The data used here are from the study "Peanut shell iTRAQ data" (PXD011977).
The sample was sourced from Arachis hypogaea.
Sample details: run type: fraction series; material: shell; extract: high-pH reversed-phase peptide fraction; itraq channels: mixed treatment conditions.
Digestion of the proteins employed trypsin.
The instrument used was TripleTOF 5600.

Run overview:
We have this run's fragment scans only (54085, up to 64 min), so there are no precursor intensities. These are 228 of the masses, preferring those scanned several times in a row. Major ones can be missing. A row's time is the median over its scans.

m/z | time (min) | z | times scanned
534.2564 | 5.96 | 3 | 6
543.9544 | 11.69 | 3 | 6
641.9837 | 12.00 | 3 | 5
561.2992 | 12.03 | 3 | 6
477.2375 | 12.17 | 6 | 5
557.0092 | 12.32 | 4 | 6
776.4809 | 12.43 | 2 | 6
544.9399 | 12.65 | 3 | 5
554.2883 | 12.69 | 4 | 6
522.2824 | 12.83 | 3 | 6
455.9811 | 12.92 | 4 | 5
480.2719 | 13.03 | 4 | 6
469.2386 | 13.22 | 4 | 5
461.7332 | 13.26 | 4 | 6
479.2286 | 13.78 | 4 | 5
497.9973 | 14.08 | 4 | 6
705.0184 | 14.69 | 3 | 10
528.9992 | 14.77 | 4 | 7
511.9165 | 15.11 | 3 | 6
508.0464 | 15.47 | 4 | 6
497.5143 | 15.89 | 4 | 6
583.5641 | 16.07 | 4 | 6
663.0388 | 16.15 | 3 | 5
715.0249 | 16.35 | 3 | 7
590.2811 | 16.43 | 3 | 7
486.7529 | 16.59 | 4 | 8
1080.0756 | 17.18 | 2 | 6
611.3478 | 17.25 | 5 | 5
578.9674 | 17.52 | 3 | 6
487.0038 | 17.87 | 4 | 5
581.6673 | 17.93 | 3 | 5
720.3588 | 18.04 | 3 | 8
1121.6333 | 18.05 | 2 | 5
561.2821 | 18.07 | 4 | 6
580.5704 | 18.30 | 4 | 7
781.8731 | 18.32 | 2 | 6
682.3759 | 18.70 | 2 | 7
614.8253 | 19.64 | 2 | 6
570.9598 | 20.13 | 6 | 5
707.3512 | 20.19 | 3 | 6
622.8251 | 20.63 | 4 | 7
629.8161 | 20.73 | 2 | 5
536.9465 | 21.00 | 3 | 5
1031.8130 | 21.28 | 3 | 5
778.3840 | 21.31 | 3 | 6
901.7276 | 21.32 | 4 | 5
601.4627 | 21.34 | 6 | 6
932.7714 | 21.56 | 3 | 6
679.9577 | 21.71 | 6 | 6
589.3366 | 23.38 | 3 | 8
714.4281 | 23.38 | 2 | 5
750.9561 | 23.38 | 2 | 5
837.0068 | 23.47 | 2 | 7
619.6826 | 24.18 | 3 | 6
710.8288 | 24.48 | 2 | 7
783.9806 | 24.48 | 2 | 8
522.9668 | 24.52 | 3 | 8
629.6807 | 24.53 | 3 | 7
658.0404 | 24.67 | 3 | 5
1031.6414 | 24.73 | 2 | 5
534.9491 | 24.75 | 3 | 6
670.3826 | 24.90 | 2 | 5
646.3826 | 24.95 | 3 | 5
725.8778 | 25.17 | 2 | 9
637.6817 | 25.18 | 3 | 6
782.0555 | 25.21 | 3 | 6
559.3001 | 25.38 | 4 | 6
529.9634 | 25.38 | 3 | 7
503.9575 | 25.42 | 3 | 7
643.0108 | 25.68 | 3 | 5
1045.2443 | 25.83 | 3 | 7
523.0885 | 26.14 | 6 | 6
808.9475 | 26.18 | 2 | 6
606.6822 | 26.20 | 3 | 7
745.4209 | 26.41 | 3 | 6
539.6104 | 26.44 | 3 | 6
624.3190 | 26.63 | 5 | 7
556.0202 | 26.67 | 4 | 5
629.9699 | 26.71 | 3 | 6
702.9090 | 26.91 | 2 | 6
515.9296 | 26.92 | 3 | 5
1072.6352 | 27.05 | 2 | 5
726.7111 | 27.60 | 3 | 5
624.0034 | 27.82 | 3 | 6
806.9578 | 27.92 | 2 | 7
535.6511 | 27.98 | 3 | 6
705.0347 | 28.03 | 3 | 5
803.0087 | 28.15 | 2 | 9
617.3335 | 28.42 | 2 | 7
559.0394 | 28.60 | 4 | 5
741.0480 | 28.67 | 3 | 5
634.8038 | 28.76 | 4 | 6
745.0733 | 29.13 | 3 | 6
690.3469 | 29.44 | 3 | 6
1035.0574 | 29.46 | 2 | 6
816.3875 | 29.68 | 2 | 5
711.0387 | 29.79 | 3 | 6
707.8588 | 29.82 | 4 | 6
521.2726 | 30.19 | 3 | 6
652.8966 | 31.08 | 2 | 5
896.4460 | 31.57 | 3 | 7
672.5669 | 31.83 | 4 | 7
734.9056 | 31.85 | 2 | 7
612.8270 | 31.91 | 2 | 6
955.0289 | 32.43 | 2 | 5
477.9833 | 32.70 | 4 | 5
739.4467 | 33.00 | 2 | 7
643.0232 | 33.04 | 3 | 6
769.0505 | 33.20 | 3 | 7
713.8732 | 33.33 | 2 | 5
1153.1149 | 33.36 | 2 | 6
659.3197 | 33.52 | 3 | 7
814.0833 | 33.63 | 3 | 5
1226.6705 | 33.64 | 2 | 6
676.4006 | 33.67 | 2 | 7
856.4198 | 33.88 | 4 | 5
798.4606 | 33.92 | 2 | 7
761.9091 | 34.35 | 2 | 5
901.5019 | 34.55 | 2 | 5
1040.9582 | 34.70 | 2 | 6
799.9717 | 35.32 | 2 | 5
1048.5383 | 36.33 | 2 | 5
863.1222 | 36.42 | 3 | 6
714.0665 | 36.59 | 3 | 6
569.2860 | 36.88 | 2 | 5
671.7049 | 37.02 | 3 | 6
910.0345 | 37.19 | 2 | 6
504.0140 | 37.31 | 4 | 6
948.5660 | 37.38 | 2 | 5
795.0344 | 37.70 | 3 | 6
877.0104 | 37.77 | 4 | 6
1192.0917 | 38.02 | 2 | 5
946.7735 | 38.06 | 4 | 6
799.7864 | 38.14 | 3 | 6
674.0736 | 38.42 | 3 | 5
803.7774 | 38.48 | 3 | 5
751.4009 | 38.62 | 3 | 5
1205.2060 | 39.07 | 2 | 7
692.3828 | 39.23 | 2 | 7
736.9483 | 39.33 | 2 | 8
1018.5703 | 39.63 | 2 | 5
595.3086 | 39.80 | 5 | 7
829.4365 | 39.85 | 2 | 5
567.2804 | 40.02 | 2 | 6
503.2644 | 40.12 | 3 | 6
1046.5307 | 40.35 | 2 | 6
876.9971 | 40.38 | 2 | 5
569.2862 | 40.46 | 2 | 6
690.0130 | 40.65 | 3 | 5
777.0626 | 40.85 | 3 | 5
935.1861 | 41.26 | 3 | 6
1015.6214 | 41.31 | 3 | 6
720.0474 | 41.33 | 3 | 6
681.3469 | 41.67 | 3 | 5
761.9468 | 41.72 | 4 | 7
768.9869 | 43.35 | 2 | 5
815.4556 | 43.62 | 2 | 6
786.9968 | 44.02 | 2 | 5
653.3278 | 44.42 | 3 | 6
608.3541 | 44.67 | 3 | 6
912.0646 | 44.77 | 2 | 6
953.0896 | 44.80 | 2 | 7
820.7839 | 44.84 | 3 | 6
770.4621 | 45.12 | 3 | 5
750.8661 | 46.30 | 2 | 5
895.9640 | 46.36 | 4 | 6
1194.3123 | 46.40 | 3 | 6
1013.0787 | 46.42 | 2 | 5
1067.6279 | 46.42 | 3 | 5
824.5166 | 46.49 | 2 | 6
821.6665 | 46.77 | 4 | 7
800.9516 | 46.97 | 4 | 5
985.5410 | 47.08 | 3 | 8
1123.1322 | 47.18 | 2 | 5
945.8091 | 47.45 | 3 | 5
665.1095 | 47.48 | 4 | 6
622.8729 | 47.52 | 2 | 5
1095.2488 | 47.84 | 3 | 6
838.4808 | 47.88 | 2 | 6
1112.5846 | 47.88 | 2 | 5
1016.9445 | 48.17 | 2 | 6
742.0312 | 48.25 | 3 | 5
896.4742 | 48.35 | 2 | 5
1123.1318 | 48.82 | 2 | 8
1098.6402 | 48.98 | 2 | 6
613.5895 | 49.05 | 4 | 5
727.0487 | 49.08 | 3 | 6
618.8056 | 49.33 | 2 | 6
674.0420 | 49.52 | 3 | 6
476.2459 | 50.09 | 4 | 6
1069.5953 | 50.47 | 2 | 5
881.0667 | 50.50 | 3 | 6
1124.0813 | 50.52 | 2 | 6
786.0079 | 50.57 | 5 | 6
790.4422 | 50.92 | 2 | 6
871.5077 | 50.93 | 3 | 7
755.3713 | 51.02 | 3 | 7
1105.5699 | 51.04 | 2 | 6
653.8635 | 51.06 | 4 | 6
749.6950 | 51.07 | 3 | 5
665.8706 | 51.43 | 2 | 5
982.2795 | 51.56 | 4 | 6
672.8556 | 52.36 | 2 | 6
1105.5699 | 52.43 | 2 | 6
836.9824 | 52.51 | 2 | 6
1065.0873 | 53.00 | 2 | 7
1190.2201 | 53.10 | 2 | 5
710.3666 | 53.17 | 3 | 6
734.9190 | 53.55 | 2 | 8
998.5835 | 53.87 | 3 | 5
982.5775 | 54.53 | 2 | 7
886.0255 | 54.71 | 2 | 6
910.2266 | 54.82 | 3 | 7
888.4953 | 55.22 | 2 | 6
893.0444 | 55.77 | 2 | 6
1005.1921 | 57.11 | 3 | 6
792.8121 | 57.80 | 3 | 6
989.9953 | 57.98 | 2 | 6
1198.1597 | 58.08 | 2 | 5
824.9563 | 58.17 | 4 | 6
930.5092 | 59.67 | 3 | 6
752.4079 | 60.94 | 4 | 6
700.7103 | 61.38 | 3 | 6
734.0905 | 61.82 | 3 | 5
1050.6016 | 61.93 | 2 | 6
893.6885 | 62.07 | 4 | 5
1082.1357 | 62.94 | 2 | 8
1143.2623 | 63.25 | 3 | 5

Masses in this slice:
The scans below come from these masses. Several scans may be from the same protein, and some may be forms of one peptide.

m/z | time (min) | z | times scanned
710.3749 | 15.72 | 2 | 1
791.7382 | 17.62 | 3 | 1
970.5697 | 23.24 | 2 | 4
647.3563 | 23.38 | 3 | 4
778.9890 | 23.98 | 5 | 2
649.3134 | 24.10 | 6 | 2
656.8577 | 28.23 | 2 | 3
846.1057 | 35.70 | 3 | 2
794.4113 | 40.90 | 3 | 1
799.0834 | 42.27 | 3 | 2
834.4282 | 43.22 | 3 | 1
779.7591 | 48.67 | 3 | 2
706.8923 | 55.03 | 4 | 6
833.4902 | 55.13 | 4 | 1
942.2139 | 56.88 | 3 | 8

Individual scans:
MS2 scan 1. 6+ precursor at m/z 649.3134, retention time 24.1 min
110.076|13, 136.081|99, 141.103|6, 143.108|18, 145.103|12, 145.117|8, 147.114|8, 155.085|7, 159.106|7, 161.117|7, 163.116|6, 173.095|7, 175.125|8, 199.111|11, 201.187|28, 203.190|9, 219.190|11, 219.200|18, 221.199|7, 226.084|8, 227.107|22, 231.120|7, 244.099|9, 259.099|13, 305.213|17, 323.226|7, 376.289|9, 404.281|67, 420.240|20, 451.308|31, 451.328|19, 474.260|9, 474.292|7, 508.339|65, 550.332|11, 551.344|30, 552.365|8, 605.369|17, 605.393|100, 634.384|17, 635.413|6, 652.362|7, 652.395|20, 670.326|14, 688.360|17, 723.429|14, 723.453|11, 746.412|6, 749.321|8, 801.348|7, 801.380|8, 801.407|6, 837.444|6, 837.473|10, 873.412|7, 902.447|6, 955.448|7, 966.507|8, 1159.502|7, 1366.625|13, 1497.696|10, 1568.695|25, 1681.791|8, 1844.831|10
Peptide matches:
- [iTRAQ8plex]-VFTANESPPEQNIHFHHEMALYPEYPGK[iTRAQ8plex] (90%)
Source protein: TauD/TfdA-like domain-containing protein (Ahy_B08g094426, A0A444Y958)
Assigned peaks:
tag ion 305.213
a_1 376.289
b_1 404.281
y_2 508.339
b_2 551.344
y_3 605.393
b_3-H2O 634.384
b_3 652.395
b_4 723.429
y_11 2+ 801.407
b_5 837.473
b_6 966.507

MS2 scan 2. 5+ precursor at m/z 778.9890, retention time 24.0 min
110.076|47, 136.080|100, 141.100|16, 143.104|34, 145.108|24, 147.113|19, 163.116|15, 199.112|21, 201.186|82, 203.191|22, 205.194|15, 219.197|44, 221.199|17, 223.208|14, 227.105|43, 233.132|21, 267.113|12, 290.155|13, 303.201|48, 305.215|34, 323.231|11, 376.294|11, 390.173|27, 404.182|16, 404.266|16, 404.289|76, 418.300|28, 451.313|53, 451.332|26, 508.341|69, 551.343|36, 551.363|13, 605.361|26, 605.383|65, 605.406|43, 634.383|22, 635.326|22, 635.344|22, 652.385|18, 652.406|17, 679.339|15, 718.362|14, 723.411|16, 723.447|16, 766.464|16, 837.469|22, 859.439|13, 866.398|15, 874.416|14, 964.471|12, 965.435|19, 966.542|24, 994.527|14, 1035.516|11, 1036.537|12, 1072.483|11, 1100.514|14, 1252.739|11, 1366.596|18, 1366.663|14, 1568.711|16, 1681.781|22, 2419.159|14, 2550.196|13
The same neutral mass as scan 1, in a different charge state and at about the same time. The peaks in common include scan 1's b_1, b_2, b_3, b_5, y_2 and y_3.
Peptide matches:
- [iTRAQ8plex]-VFTANESPPEQNIHFHHEMALYPEYPGK[iTRAQ8plex] (90%)
Source protein: TauD/TfdA-like domain-containing protein (Ahy_B08g094426, A0A444Y958)
Assigned peaks:
y_3 2+ 303.201
b_1 404.289
y_1 451.313
y_2 508.341
b_2 551.343
y_3 605.383
b_3-H2O 634.383
b_3 652.406
internal PPEQNI 679.339
b_16 3+ 718.362
b_4 723.447
b_5 837.469
b_20 3+ 874.416
y_6 994.527
b_7-H2O 1035.516
b_7-NH3 1036.537
b_18 2419.159
b_19 2550.196

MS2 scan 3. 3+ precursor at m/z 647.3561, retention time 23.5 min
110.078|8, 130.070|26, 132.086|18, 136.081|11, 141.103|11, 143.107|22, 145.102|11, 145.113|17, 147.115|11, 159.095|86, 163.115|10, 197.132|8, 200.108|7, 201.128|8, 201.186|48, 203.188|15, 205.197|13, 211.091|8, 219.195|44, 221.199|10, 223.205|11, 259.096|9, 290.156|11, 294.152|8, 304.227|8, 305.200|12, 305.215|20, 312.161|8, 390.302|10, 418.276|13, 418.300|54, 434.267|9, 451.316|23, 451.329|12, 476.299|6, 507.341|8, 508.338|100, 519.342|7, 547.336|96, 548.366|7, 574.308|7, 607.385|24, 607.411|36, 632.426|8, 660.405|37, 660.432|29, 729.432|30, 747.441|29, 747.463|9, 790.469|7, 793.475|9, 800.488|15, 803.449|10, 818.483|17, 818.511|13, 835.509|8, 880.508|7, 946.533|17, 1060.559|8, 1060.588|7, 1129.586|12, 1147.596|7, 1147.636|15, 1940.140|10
Peptide matches:
- [iTRAQ8plex]-IEISAQNSWVGK[iTRAQ8plex] (99%)
Source protein: Triosephosphate isomerase (Ahy_B06g082725, A0A444YP41)
Assigned peaks:
a_1 390.302
b_1 418.300
y_1 451.316
y_2 508.338
a_2 519.342
b_2 547.336
y_3 607.411
a_3 632.426
b_3 660.432
b_4-H2O 729.432
b_4 747.463
y_4 793.475
b_5-H2O 800.488
b_5 818.483
y_5 880.508
b_6 946.533
b_7 1060.588
b_8 1147.636

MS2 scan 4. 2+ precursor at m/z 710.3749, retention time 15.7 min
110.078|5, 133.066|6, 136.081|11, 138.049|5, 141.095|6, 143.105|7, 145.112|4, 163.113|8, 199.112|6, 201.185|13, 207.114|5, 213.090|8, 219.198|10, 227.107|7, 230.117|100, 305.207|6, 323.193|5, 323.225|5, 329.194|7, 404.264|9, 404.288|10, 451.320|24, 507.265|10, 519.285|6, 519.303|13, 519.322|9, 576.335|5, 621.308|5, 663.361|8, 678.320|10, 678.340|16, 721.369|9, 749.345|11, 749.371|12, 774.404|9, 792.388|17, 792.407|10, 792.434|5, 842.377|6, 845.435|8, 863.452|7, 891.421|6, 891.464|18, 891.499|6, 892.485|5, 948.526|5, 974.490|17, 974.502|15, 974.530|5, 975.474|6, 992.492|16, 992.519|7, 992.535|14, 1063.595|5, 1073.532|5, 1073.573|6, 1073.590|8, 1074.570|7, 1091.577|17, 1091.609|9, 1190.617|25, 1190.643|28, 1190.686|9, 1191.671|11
Peptide matches:
- [iTRAQ8plex]-VDGSEVTVVPN (99%)
Source protein: non-specific serine/threonine protein kinase (Ahy_B04g073476, A0A444ZQI3)
Assigned peaks:
y_2-NH3 213.090
y_2 230.117
b_1 404.288
b_2 519.303
b_3 576.335
b_4 663.361
b_5-H2O 774.404
b_5 792.407
b_6 891.464
b_7-H2O 974.502
b_7 992.519
a_8 1063.595
b_8-H2O 1073.573
b_8-H2O iso1 1074.570
b_8 1091.577
b_9 1190.643

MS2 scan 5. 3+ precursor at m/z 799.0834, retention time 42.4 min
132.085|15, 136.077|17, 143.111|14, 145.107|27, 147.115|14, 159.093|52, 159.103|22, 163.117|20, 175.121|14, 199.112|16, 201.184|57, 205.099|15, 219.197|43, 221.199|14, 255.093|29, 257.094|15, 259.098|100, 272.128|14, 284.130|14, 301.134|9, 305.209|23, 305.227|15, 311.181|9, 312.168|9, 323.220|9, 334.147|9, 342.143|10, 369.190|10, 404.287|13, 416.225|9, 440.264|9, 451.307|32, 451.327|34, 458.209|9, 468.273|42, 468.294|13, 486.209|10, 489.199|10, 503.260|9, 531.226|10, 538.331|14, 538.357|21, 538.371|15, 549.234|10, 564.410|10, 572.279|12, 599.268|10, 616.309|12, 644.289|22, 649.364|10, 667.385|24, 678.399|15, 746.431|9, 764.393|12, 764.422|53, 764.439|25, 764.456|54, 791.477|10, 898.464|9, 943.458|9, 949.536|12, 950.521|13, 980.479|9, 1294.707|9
Peptide matches:
- FGENTIIANIDTGVWPESK[iTRAQ8plex] (90%)
Source protein: non-specific serine/threonine protein kinase (Ahy_B04g073476, A0A444ZQI3)
Assigned peaks:
immonium W 159.093
b_2 205.099
b_5-H2O 531.226
y_2 538.357
b_5 549.234
y_3 667.385
y_4-H2O 746.431
y_4 764.439
b_9-NH3 943.458
y_5 950.521

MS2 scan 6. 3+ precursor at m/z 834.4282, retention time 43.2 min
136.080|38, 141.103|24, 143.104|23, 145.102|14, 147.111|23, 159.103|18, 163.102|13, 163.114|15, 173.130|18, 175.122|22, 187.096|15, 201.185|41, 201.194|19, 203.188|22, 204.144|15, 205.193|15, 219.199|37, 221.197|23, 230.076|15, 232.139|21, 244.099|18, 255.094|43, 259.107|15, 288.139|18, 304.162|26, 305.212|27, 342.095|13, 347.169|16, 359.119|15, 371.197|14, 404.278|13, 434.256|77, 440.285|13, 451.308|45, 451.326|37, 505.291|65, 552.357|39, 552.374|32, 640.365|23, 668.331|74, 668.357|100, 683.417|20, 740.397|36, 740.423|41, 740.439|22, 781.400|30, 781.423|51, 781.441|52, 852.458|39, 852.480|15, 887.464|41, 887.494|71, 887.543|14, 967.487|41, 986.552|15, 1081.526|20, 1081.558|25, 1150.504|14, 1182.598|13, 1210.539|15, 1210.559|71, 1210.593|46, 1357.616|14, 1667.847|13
Peptide matches:
- [iTRAQ8plex]-EAYLADNEFGTVFGMTK[iTRAQ8plex] (99%)
Source protein: HP domain-containing protein (Ahy_A06g026783, A0A445CLM5)
Assigned peaks:
tag ion 305.212
internal DNE 359.119
b_1 434.256
y_1 451.326
b_2 505.291
y_2 552.374
a_3 640.365
b_3 668.357
y_3 683.417
y_4 740.423
b_4 781.441
b_5 852.480
y_5 887.494
b_6 967.487
y_6 986.552
b_7 1081.558
a_8 1182.598
b_8 1210.593

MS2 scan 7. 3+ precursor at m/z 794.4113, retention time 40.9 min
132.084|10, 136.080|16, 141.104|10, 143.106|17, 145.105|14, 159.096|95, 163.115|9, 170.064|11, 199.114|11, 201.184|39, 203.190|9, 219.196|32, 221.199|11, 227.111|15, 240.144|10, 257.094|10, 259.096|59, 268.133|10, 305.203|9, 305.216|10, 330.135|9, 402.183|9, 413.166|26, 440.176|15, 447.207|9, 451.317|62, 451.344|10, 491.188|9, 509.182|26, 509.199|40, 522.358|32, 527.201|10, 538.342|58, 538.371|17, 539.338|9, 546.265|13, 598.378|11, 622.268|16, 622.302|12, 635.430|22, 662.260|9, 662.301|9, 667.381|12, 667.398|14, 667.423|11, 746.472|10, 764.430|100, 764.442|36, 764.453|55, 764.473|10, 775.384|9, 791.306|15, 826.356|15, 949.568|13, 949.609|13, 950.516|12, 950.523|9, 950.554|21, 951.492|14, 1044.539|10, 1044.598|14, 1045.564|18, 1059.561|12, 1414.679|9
Peptide matches:
- FGENTIIGNIDTGVWPESK[iTRAQ8plex] (90%)
Source protein: a variant or close relative of non-specific serine/threonine protein kinase (Ahy_B04g073476, A0A444ZQI3)
Assigned peaks:
y_1 451.317
y_2 538.342
y_3 667.398
y_4 764.442
b_7 775.384
y_5 950.523
b_10 1059.561
b_14-NH3 1414.679

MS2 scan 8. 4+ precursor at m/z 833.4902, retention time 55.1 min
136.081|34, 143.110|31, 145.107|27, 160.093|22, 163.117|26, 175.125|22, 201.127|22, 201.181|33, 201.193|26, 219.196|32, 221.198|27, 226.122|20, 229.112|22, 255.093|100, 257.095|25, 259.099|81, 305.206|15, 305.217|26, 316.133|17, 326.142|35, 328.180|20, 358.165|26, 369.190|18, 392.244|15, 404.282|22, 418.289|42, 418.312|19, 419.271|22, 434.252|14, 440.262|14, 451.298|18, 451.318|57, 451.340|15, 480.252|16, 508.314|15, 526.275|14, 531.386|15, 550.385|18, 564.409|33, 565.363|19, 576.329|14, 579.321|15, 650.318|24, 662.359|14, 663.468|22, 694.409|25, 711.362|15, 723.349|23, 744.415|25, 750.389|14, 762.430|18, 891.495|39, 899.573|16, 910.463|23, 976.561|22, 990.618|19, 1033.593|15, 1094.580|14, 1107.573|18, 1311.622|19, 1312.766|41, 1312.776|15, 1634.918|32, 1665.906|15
Peptide matches:
- [iTRAQ8plex]-IFEGK[iTRAQ8plex]EPPQFVALFQPMVVLK[iTRAQ8plex] selected as M+1 (90%)
- [iTRAQ8plex]-IFEGK[iTRAQ8plex]EPPQFVALFQ[Deamidated]PMVVLK[iTRAQ8plex] (10%)
The 1 Da shift has two readings: isotope or deamidation.
Source protein: HP domain-containing protein (Ahy_A06g026783, A0A445CLM5)
Assigned peaks for the leading candidate:
b_1 418.289
y_1 451.318
y_2 564.409
b_2 565.363
y_3 663.468
b_3 694.409
b_10 2+ 891.495
b_12 2+ 976.561
y_6 990.618
b_6 1312.776
b_9 1634.918

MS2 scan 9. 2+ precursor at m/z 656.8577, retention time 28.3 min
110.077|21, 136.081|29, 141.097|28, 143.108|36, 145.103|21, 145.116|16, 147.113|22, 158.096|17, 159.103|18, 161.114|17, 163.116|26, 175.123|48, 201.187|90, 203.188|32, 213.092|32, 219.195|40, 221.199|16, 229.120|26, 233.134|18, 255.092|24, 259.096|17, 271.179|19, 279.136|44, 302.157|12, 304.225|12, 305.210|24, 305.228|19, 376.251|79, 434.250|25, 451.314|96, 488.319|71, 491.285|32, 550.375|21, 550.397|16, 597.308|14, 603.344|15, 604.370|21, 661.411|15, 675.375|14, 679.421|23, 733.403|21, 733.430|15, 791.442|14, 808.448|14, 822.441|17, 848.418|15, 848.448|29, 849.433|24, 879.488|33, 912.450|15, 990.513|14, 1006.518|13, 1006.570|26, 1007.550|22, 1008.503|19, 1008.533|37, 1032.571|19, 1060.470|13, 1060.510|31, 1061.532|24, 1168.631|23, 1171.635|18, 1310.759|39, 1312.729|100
Peptide matches:
- [iTRAQ8plex]-EYLDSLIR (90%)
Source protein: TauD/TfdA-like domain-containing protein (Ahy_B08g094426, A0A444Y958)
Assigned peaks:
y_2-NH3 271.179
tag ion 305.210
b_1 434.250
y_4 488.319
b_2 597.308
y_5 603.344
y_7 879.488
b_5 912.450
b_6-H2O 1007.550
precursor 1312.729

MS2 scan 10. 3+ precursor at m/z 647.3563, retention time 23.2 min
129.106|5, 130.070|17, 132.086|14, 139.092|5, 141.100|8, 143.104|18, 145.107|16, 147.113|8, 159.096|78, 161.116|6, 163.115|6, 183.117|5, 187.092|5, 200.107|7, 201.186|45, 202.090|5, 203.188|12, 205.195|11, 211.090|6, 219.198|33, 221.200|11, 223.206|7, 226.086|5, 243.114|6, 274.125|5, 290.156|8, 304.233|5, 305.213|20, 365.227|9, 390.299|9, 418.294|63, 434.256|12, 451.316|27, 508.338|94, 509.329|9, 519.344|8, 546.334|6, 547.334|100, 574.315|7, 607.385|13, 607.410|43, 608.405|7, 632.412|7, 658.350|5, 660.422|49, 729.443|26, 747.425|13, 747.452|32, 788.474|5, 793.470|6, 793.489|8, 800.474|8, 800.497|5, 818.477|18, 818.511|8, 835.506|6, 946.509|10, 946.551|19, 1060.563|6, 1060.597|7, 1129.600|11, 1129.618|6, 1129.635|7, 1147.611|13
Same precursor as scan 3 and at about the same time. Shared peaks include that scan's b_5, b_6, b_7, b_8, y_1, y_2, y_3 and y_4.
Peptide matches:
- [iTRAQ8plex]-IEISAQNSWVGK[iTRAQ8plex] (99%)
Source protein: Triosephosphate isomerase (Ahy_B06g082725, A0A444YP41)
Assigned peaks:
tag ion 305.213
a_1 390.299
b_1 418.294
y_1 451.316
y_2 508.338
a_2 519.344
b_2 547.334
y_3 607.410
b_3 660.422
b_4-H2O 729.443
b_4 747.452
y_4 793.489
b_5-H2O 800.474
b_5 818.477
b_6 946.551
b_7 1060.597
b_8-H2O 1129.618
b_8 1147.611

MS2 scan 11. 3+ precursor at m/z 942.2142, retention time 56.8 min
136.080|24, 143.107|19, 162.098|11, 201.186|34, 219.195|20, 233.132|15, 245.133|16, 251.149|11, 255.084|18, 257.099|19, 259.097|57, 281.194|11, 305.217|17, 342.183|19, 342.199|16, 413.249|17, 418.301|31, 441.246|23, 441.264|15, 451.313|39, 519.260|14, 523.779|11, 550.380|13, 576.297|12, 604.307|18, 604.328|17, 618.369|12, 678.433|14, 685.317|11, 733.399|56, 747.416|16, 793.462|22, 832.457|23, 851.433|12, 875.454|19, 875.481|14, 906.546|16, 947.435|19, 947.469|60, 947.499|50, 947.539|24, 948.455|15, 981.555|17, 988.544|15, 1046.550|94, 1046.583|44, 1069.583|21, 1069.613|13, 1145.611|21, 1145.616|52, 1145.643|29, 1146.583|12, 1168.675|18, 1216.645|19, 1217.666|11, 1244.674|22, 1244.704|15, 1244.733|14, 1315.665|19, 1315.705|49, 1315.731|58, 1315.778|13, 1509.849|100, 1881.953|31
Peptide matches:
- [iTRAQ8plex]-LEADVDVVVAPPFVYIDQVK[iTRAQ8plex] (99%)
Source protein: Triosephosphate isomerase (Ahy_B06g082725, A0A444YP41)
Assigned peaks:
b_1 418.301
internal PPFV 441.246
y_1 451.313
y_2 550.380
internal PPFVY 604.307
b_3 618.369
y_3 678.433
b_4 733.399
y_4 793.462
b_5 832.457
y_5 906.546
b_6 947.499
y_15-NH3 2+ 988.544
b_7 1046.583
y_6 1069.613
b_8 1145.643
y_7 1168.675
b_9 1244.704
b_10 1315.731
y_8 1315.778
b_12 1509.849

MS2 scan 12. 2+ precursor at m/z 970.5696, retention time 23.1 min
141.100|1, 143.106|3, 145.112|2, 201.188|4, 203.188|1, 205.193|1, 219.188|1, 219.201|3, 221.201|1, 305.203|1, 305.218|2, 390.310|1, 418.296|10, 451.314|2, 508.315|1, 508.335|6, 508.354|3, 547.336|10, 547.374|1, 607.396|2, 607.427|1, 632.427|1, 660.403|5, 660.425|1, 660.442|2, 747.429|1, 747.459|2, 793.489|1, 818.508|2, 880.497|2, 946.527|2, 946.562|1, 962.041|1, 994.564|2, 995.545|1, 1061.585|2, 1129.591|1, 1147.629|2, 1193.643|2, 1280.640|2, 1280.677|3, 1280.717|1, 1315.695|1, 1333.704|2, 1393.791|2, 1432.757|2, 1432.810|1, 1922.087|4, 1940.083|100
Same neutral mass as scan 10, in a different charge state and at about the same time. The peaks in common include that scan's b_3, b_4, b_6, b_8, y_1, y_2, y_3 and y_4.
Peptide matches:
- [iTRAQ8plex]-IEISAQNSWVGK[iTRAQ8plex] (99%)
Source protein: Triosephosphate isomerase (Ahy_B06g082725, A0A444YP41)
Assigned peaks:
b_1 418.296
y_1 451.314
y_2 508.335
b_2 547.336
y_3 607.396
a_3 632.427
b_3 660.425
b_4 747.459
y_4 793.489
b_5 818.508
b_6 946.562
precursor-NH3 2+ 962.041
y_6 994.564
b_8 1147.629
y_8 1193.643
y_9 1280.677
b_9-H2O 1315.695
b_9 1333.704
y_10 1393.791
b_10 1432.757

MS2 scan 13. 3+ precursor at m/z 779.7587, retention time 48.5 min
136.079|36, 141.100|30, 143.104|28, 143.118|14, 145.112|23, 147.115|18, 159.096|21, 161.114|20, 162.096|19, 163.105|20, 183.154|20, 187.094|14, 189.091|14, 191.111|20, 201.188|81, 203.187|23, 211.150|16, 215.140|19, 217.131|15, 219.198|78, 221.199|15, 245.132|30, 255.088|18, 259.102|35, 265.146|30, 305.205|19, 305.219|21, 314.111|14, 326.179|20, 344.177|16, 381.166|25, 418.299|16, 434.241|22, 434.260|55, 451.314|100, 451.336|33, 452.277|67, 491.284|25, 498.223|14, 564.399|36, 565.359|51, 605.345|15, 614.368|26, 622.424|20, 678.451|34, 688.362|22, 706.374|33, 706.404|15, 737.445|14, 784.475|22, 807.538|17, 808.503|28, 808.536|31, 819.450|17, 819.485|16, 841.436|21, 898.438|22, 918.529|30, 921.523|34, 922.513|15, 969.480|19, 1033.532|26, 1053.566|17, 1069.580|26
Peptide matches:
- [iTRAQ8plex]-WNTIVDPLNGDPFIK[iTRAQ8plex] (98%)
Source protein: Aldehyde dehydrogenase domain-containing protein (Ahy_B01g056972, A0A445B037)
Assigned peaks:
y_1 451.314
b_1 491.284
y_2 564.399
b_2 605.345
b_3-H2O 688.362
b_3 706.374
y_4 808.536
b_4 819.450
b_5 918.529

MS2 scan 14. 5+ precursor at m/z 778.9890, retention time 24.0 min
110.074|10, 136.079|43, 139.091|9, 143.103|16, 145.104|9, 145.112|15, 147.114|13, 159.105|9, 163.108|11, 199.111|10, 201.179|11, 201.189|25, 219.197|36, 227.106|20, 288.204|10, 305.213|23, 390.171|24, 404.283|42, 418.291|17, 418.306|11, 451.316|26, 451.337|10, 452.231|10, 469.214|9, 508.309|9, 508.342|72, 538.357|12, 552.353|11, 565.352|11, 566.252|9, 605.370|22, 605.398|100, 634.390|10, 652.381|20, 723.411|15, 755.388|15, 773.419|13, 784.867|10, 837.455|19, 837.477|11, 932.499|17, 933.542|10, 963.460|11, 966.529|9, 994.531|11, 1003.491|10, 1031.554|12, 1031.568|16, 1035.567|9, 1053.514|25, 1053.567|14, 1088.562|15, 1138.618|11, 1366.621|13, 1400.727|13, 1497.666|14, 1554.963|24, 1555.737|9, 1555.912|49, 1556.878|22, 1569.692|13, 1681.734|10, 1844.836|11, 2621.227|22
The same precursor as scan 2 and at about the same time. The peaks in common include scan 2's b_1, b_5, y_1, y_2, y_3 and y_6.
Peptide matches:
- [iTRAQ8plex]-VFTANESPPEQNIHFHHEMALYPEYPGK[iTRAQ8plex] (90%)
Source protein: TauD/TfdA-like domain-containing protein (Ahy_B08g094426, A0A444Y958)
Assigned peaks:
tag ion 305.213
b_1 404.283
y_1 451.316
y_2 508.342
y_3 605.398
b_3-H2O 634.390
b_5 837.477
b_6 966.529
y_6 994.531
y_14-NH3 2+ 1003.491
b_7 1053.567
b_20 2621.227

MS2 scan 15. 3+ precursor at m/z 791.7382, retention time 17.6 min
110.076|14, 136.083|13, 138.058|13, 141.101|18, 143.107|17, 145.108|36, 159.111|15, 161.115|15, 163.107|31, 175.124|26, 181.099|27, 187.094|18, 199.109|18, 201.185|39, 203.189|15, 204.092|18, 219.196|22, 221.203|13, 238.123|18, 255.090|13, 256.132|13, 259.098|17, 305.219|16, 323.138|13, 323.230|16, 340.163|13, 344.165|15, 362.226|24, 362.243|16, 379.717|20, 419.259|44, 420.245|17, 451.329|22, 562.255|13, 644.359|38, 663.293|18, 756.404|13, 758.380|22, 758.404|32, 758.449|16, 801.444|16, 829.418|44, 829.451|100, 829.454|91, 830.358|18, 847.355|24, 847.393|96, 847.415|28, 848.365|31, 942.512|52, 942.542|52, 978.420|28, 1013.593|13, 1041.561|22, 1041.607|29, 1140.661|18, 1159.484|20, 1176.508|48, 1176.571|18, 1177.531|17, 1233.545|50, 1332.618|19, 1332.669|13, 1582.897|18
Peptide matches:
- [iTRAQ8plex]-GGPQNALVVGPTMPSTASNDR (99%)
Source protein: Uncharacterized protein (Ahy_B04g070281, A0A444ZG16)
Assigned peaks:
b_1 362.226
b_2 419.259
y_5 562.255
b_4 644.359
y_6 663.293
b_5 758.404
a_6 801.444
b_6 829.451
y_8-NH3 830.358
y_8 847.393
b_7 942.542
y_9 978.420
a_8 1013.593
b_8 1041.607
b_9 1140.661
y_11-NH3 1159.484
y_11 1176.508
y_12 1233.545
y_13 1332.618

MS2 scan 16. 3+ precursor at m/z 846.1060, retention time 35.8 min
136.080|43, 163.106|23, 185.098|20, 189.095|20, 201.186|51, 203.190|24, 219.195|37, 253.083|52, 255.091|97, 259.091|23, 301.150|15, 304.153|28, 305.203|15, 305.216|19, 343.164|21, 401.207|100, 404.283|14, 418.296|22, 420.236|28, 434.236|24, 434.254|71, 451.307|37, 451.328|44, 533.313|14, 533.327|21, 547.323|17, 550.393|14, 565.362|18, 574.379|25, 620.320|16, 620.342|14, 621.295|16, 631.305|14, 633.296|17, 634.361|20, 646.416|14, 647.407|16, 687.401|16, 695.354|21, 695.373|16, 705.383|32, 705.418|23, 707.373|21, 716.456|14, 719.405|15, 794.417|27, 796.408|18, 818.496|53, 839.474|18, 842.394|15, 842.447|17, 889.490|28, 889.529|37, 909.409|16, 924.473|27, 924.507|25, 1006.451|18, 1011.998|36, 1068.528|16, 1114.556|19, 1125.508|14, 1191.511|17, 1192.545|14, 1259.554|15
Peptide matches:
- [iTRAQ8plex]-EVIYDYGPVPNRWEIPPST (90%)
Source protein: Aldehyde dehydrogenase domain-containing protein (Ahy_B01g056972, A0A445B037)
Assigned peaks:
immonium Y 136.080
y_3 304.153
tag ion 305.216
y_4 401.207
b_1 434.254
b_2 533.327
b_3 646.416
b_5 924.507

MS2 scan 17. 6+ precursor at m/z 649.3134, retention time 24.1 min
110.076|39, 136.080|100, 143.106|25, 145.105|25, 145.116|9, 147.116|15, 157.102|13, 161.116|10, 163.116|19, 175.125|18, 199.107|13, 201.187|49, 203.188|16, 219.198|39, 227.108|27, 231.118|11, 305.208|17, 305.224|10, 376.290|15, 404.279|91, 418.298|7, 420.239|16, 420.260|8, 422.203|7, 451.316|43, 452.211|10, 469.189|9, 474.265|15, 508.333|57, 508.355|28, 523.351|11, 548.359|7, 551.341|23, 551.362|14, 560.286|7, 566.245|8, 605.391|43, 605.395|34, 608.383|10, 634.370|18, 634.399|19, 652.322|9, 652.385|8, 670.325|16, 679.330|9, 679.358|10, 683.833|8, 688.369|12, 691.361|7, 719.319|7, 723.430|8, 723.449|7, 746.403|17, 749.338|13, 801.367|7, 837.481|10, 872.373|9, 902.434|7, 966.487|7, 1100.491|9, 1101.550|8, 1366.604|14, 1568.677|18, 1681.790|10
The same precursor as scan 1 and at about the same time. Shared peaks include scan 1's b_1, b_2, b_3, b_4, b_5, y_2 and y_3.
Peptide matches:
- [iTRAQ8plex]-VFTANESPPEQNIHFHHEMALYPEYPGK[iTRAQ8plex] (90%)
Source protein: TauD/TfdA-like domain-containing protein (Ahy_B08g094426, A0A444Y958)
Assigned peaks:
a_1 376.290
b_1 404.279
y_1 451.316
internal PPEQ 452.211
y_2 508.333
a_2 523.351
b_2 551.341
y_3 605.391
b_3-H2O 634.399
b_3 652.385
b_4 723.430
b_5 837.481
b_22 3+ 966.487

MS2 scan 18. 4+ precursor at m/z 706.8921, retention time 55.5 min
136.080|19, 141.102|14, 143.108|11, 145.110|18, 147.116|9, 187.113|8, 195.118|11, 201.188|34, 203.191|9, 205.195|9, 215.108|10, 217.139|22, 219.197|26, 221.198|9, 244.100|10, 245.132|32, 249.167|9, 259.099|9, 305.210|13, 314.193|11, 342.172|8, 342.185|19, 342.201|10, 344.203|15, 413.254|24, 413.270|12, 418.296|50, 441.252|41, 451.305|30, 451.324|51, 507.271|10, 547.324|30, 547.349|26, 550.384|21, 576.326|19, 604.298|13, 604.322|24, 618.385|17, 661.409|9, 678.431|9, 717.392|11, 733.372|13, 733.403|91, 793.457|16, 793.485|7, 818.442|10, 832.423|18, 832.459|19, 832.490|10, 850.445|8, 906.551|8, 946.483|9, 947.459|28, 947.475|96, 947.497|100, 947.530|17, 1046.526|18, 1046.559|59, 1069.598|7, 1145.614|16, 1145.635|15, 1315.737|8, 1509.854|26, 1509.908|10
Same neutral mass as scan 11, at another charge. The peaks in common include scan 11's b_6, b_8, b_10, b_12, y_1, y_2, y_5 and y_6.
Peptide matches:
- [iTRAQ8plex]-LEADVDVVVAPPFVYIDQVK[iTRAQ8plex] (99%)
Source protein: Triosephosphate isomerase (Ahy_B06g082725, A0A444YP41)
Assigned peaks:
tag ion 305.210
b_1 418.296
internal PPFV 441.252
y_1 451.324
b_2 547.349
y_2 550.384
y_7-NH3 2+ 576.326
b_3 618.385
y_3-NH3 661.409
internal PPFVYI 717.392
b_4 733.403
y_4 793.485
b_5 832.459
y_5 906.551
b_6 947.497
b_7 1046.559
y_6 1069.598
b_8 1145.635
b_10 1315.737
b_12 1509.854

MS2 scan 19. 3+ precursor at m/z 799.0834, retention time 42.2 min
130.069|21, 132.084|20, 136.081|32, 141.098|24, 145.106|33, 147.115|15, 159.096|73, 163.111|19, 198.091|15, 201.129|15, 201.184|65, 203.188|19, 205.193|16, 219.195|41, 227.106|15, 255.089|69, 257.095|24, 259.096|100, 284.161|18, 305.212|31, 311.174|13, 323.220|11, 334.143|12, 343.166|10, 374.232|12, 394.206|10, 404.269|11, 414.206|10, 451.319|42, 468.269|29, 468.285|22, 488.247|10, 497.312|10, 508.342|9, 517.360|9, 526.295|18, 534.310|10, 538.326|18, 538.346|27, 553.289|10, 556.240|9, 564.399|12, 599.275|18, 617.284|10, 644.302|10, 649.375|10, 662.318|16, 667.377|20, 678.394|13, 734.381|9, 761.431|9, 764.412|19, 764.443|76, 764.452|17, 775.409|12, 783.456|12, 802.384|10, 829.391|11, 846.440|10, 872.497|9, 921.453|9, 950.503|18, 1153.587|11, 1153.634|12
Peptide matches:
- FGENTIIANIDTGVWPESK[iTRAQ8plex] (90%)
Source protein: non-specific serine/threonine protein kinase (Ahy_B04g073476, A0A444ZQI3)
Assigned peaks:
tag ion 305.212
b_3 334.143
y_1 451.319
y_2 538.346
b_6-H2O 644.302
y_3-H2O 649.375
b_6 662.318
y_4 764.443
b_7 775.409
b_8 846.440

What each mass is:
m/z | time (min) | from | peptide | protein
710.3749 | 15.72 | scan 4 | [iTRAQ8plex]-VDGSEVTVVPN | non-specific serine/threonine protein kinase (A0A444ZQI3)
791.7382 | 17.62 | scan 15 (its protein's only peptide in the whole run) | [iTRAQ8plex]-GGPQNALVVGPTMPSTASNDR | Uncharacterized protein (A0A444ZG16) (rests on one peptide)
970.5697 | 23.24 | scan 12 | [iTRAQ8plex]-IEISAQNSWVGK[iTRAQ8plex] | Triosephosphate isomerase (A0A444YP41)
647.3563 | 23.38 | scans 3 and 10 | [iTRAQ8plex]-IEISAQNSWVGK[iTRAQ8plex] | Triosephosphate isomerase (A0A444YP41)
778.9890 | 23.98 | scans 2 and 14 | [iTRAQ8plex]-VFTANESPPEQNIHFHHEMALYPEYPGK[iTRAQ8plex] | TauD/TfdA-like domain-containing protein (A0A444Y958)
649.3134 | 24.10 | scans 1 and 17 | [iTRAQ8plex]-VFTANESPPEQNIHFHHEMALYPEYPGK[iTRAQ8plex] | TauD/TfdA-like domain-containing protein (A0A444Y958)
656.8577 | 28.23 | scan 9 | [iTRAQ8plex]-EYLDSLIR | TauD/TfdA-like domain-containing protein (A0A444Y958)
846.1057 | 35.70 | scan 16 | [iTRAQ8plex]-EVIYDYGPVPNRWEIPPST | Aldehyde dehydrogenase domain-containing protein (A0A445B037)
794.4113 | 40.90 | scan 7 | FGENTIIGNIDTGVWPESK[iTRAQ8plex] | a variant or close relative of non-specific serine/threonine protein kinase (A0A444ZQI3)
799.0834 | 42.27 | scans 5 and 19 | FGENTIIANIDTGVWPESK[iTRAQ8plex] | non-specific serine/threonine protein kinase (A0A444ZQI3)
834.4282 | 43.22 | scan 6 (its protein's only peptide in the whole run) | [iTRAQ8plex]-EAYLADNEFGTVFGMTK[iTRAQ8plex] | HP domain-containing protein (A0A445CLM5) (rests on one peptide)
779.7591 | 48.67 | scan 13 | [iTRAQ8plex]-WNTIVDPLNGDPFIK[iTRAQ8plex] | Aldehyde dehydrogenase domain-containing protein (A0A445B037)
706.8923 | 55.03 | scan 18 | [iTRAQ8plex]-LEADVDVVVAPPFVYIDQVK[iTRAQ8plex] | Triosephosphate isomerase (A0A444YP41)
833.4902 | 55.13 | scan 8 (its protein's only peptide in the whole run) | [iTRAQ8plex]-IFEGK[iTRAQ8plex]EPPQFVALFQPMVVLK[iTRAQ8plex] selected as M+1 | HP domain-containing protein (A0A445CLM5) (rests on one peptide)
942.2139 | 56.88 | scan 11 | [iTRAQ8plex]-LEADVDVVVAPPFVYIDQVK[iTRAQ8plex] | Triosephosphate isomerase (A0A444YP41)

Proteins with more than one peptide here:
- Scans 1, 2, 9, 14 and 17: 2 peptides of TauD/TfdA-like domain-containing protein (Ahy_B08g094426, A0A444Y958). These scans cover residues 46-53 and 99-126 of its 315 residues.
- Scans 3, 10, 11, 12 and 18: 2 peptides of Triosephosphate isomerase (Ahy_B06g082725, A0A444YP41). These scans cover residues 95-114 and 121-132 of its 336 residues.
- Scans 4, 5, 7 and 19: 3 peptides of non-specific serine/threonine protein kinase (Ahy_B04g073476, A0A444ZQI3) or of its close relatives.
- Scans 6 and 8: 2 peptides of HP domain-containing protein (Ahy_A06g026783, A0A445CLM5). These scans cover residues 459-479 and 930-946 of its 967 residues.
- Scans 13 and 16: 2 peptides of Aldehyde dehydrogenase domain-containing protein (Ahy_B01g056972, A0A445B037). These scans cover residues 64-78 and 534-552 of its 552 residues.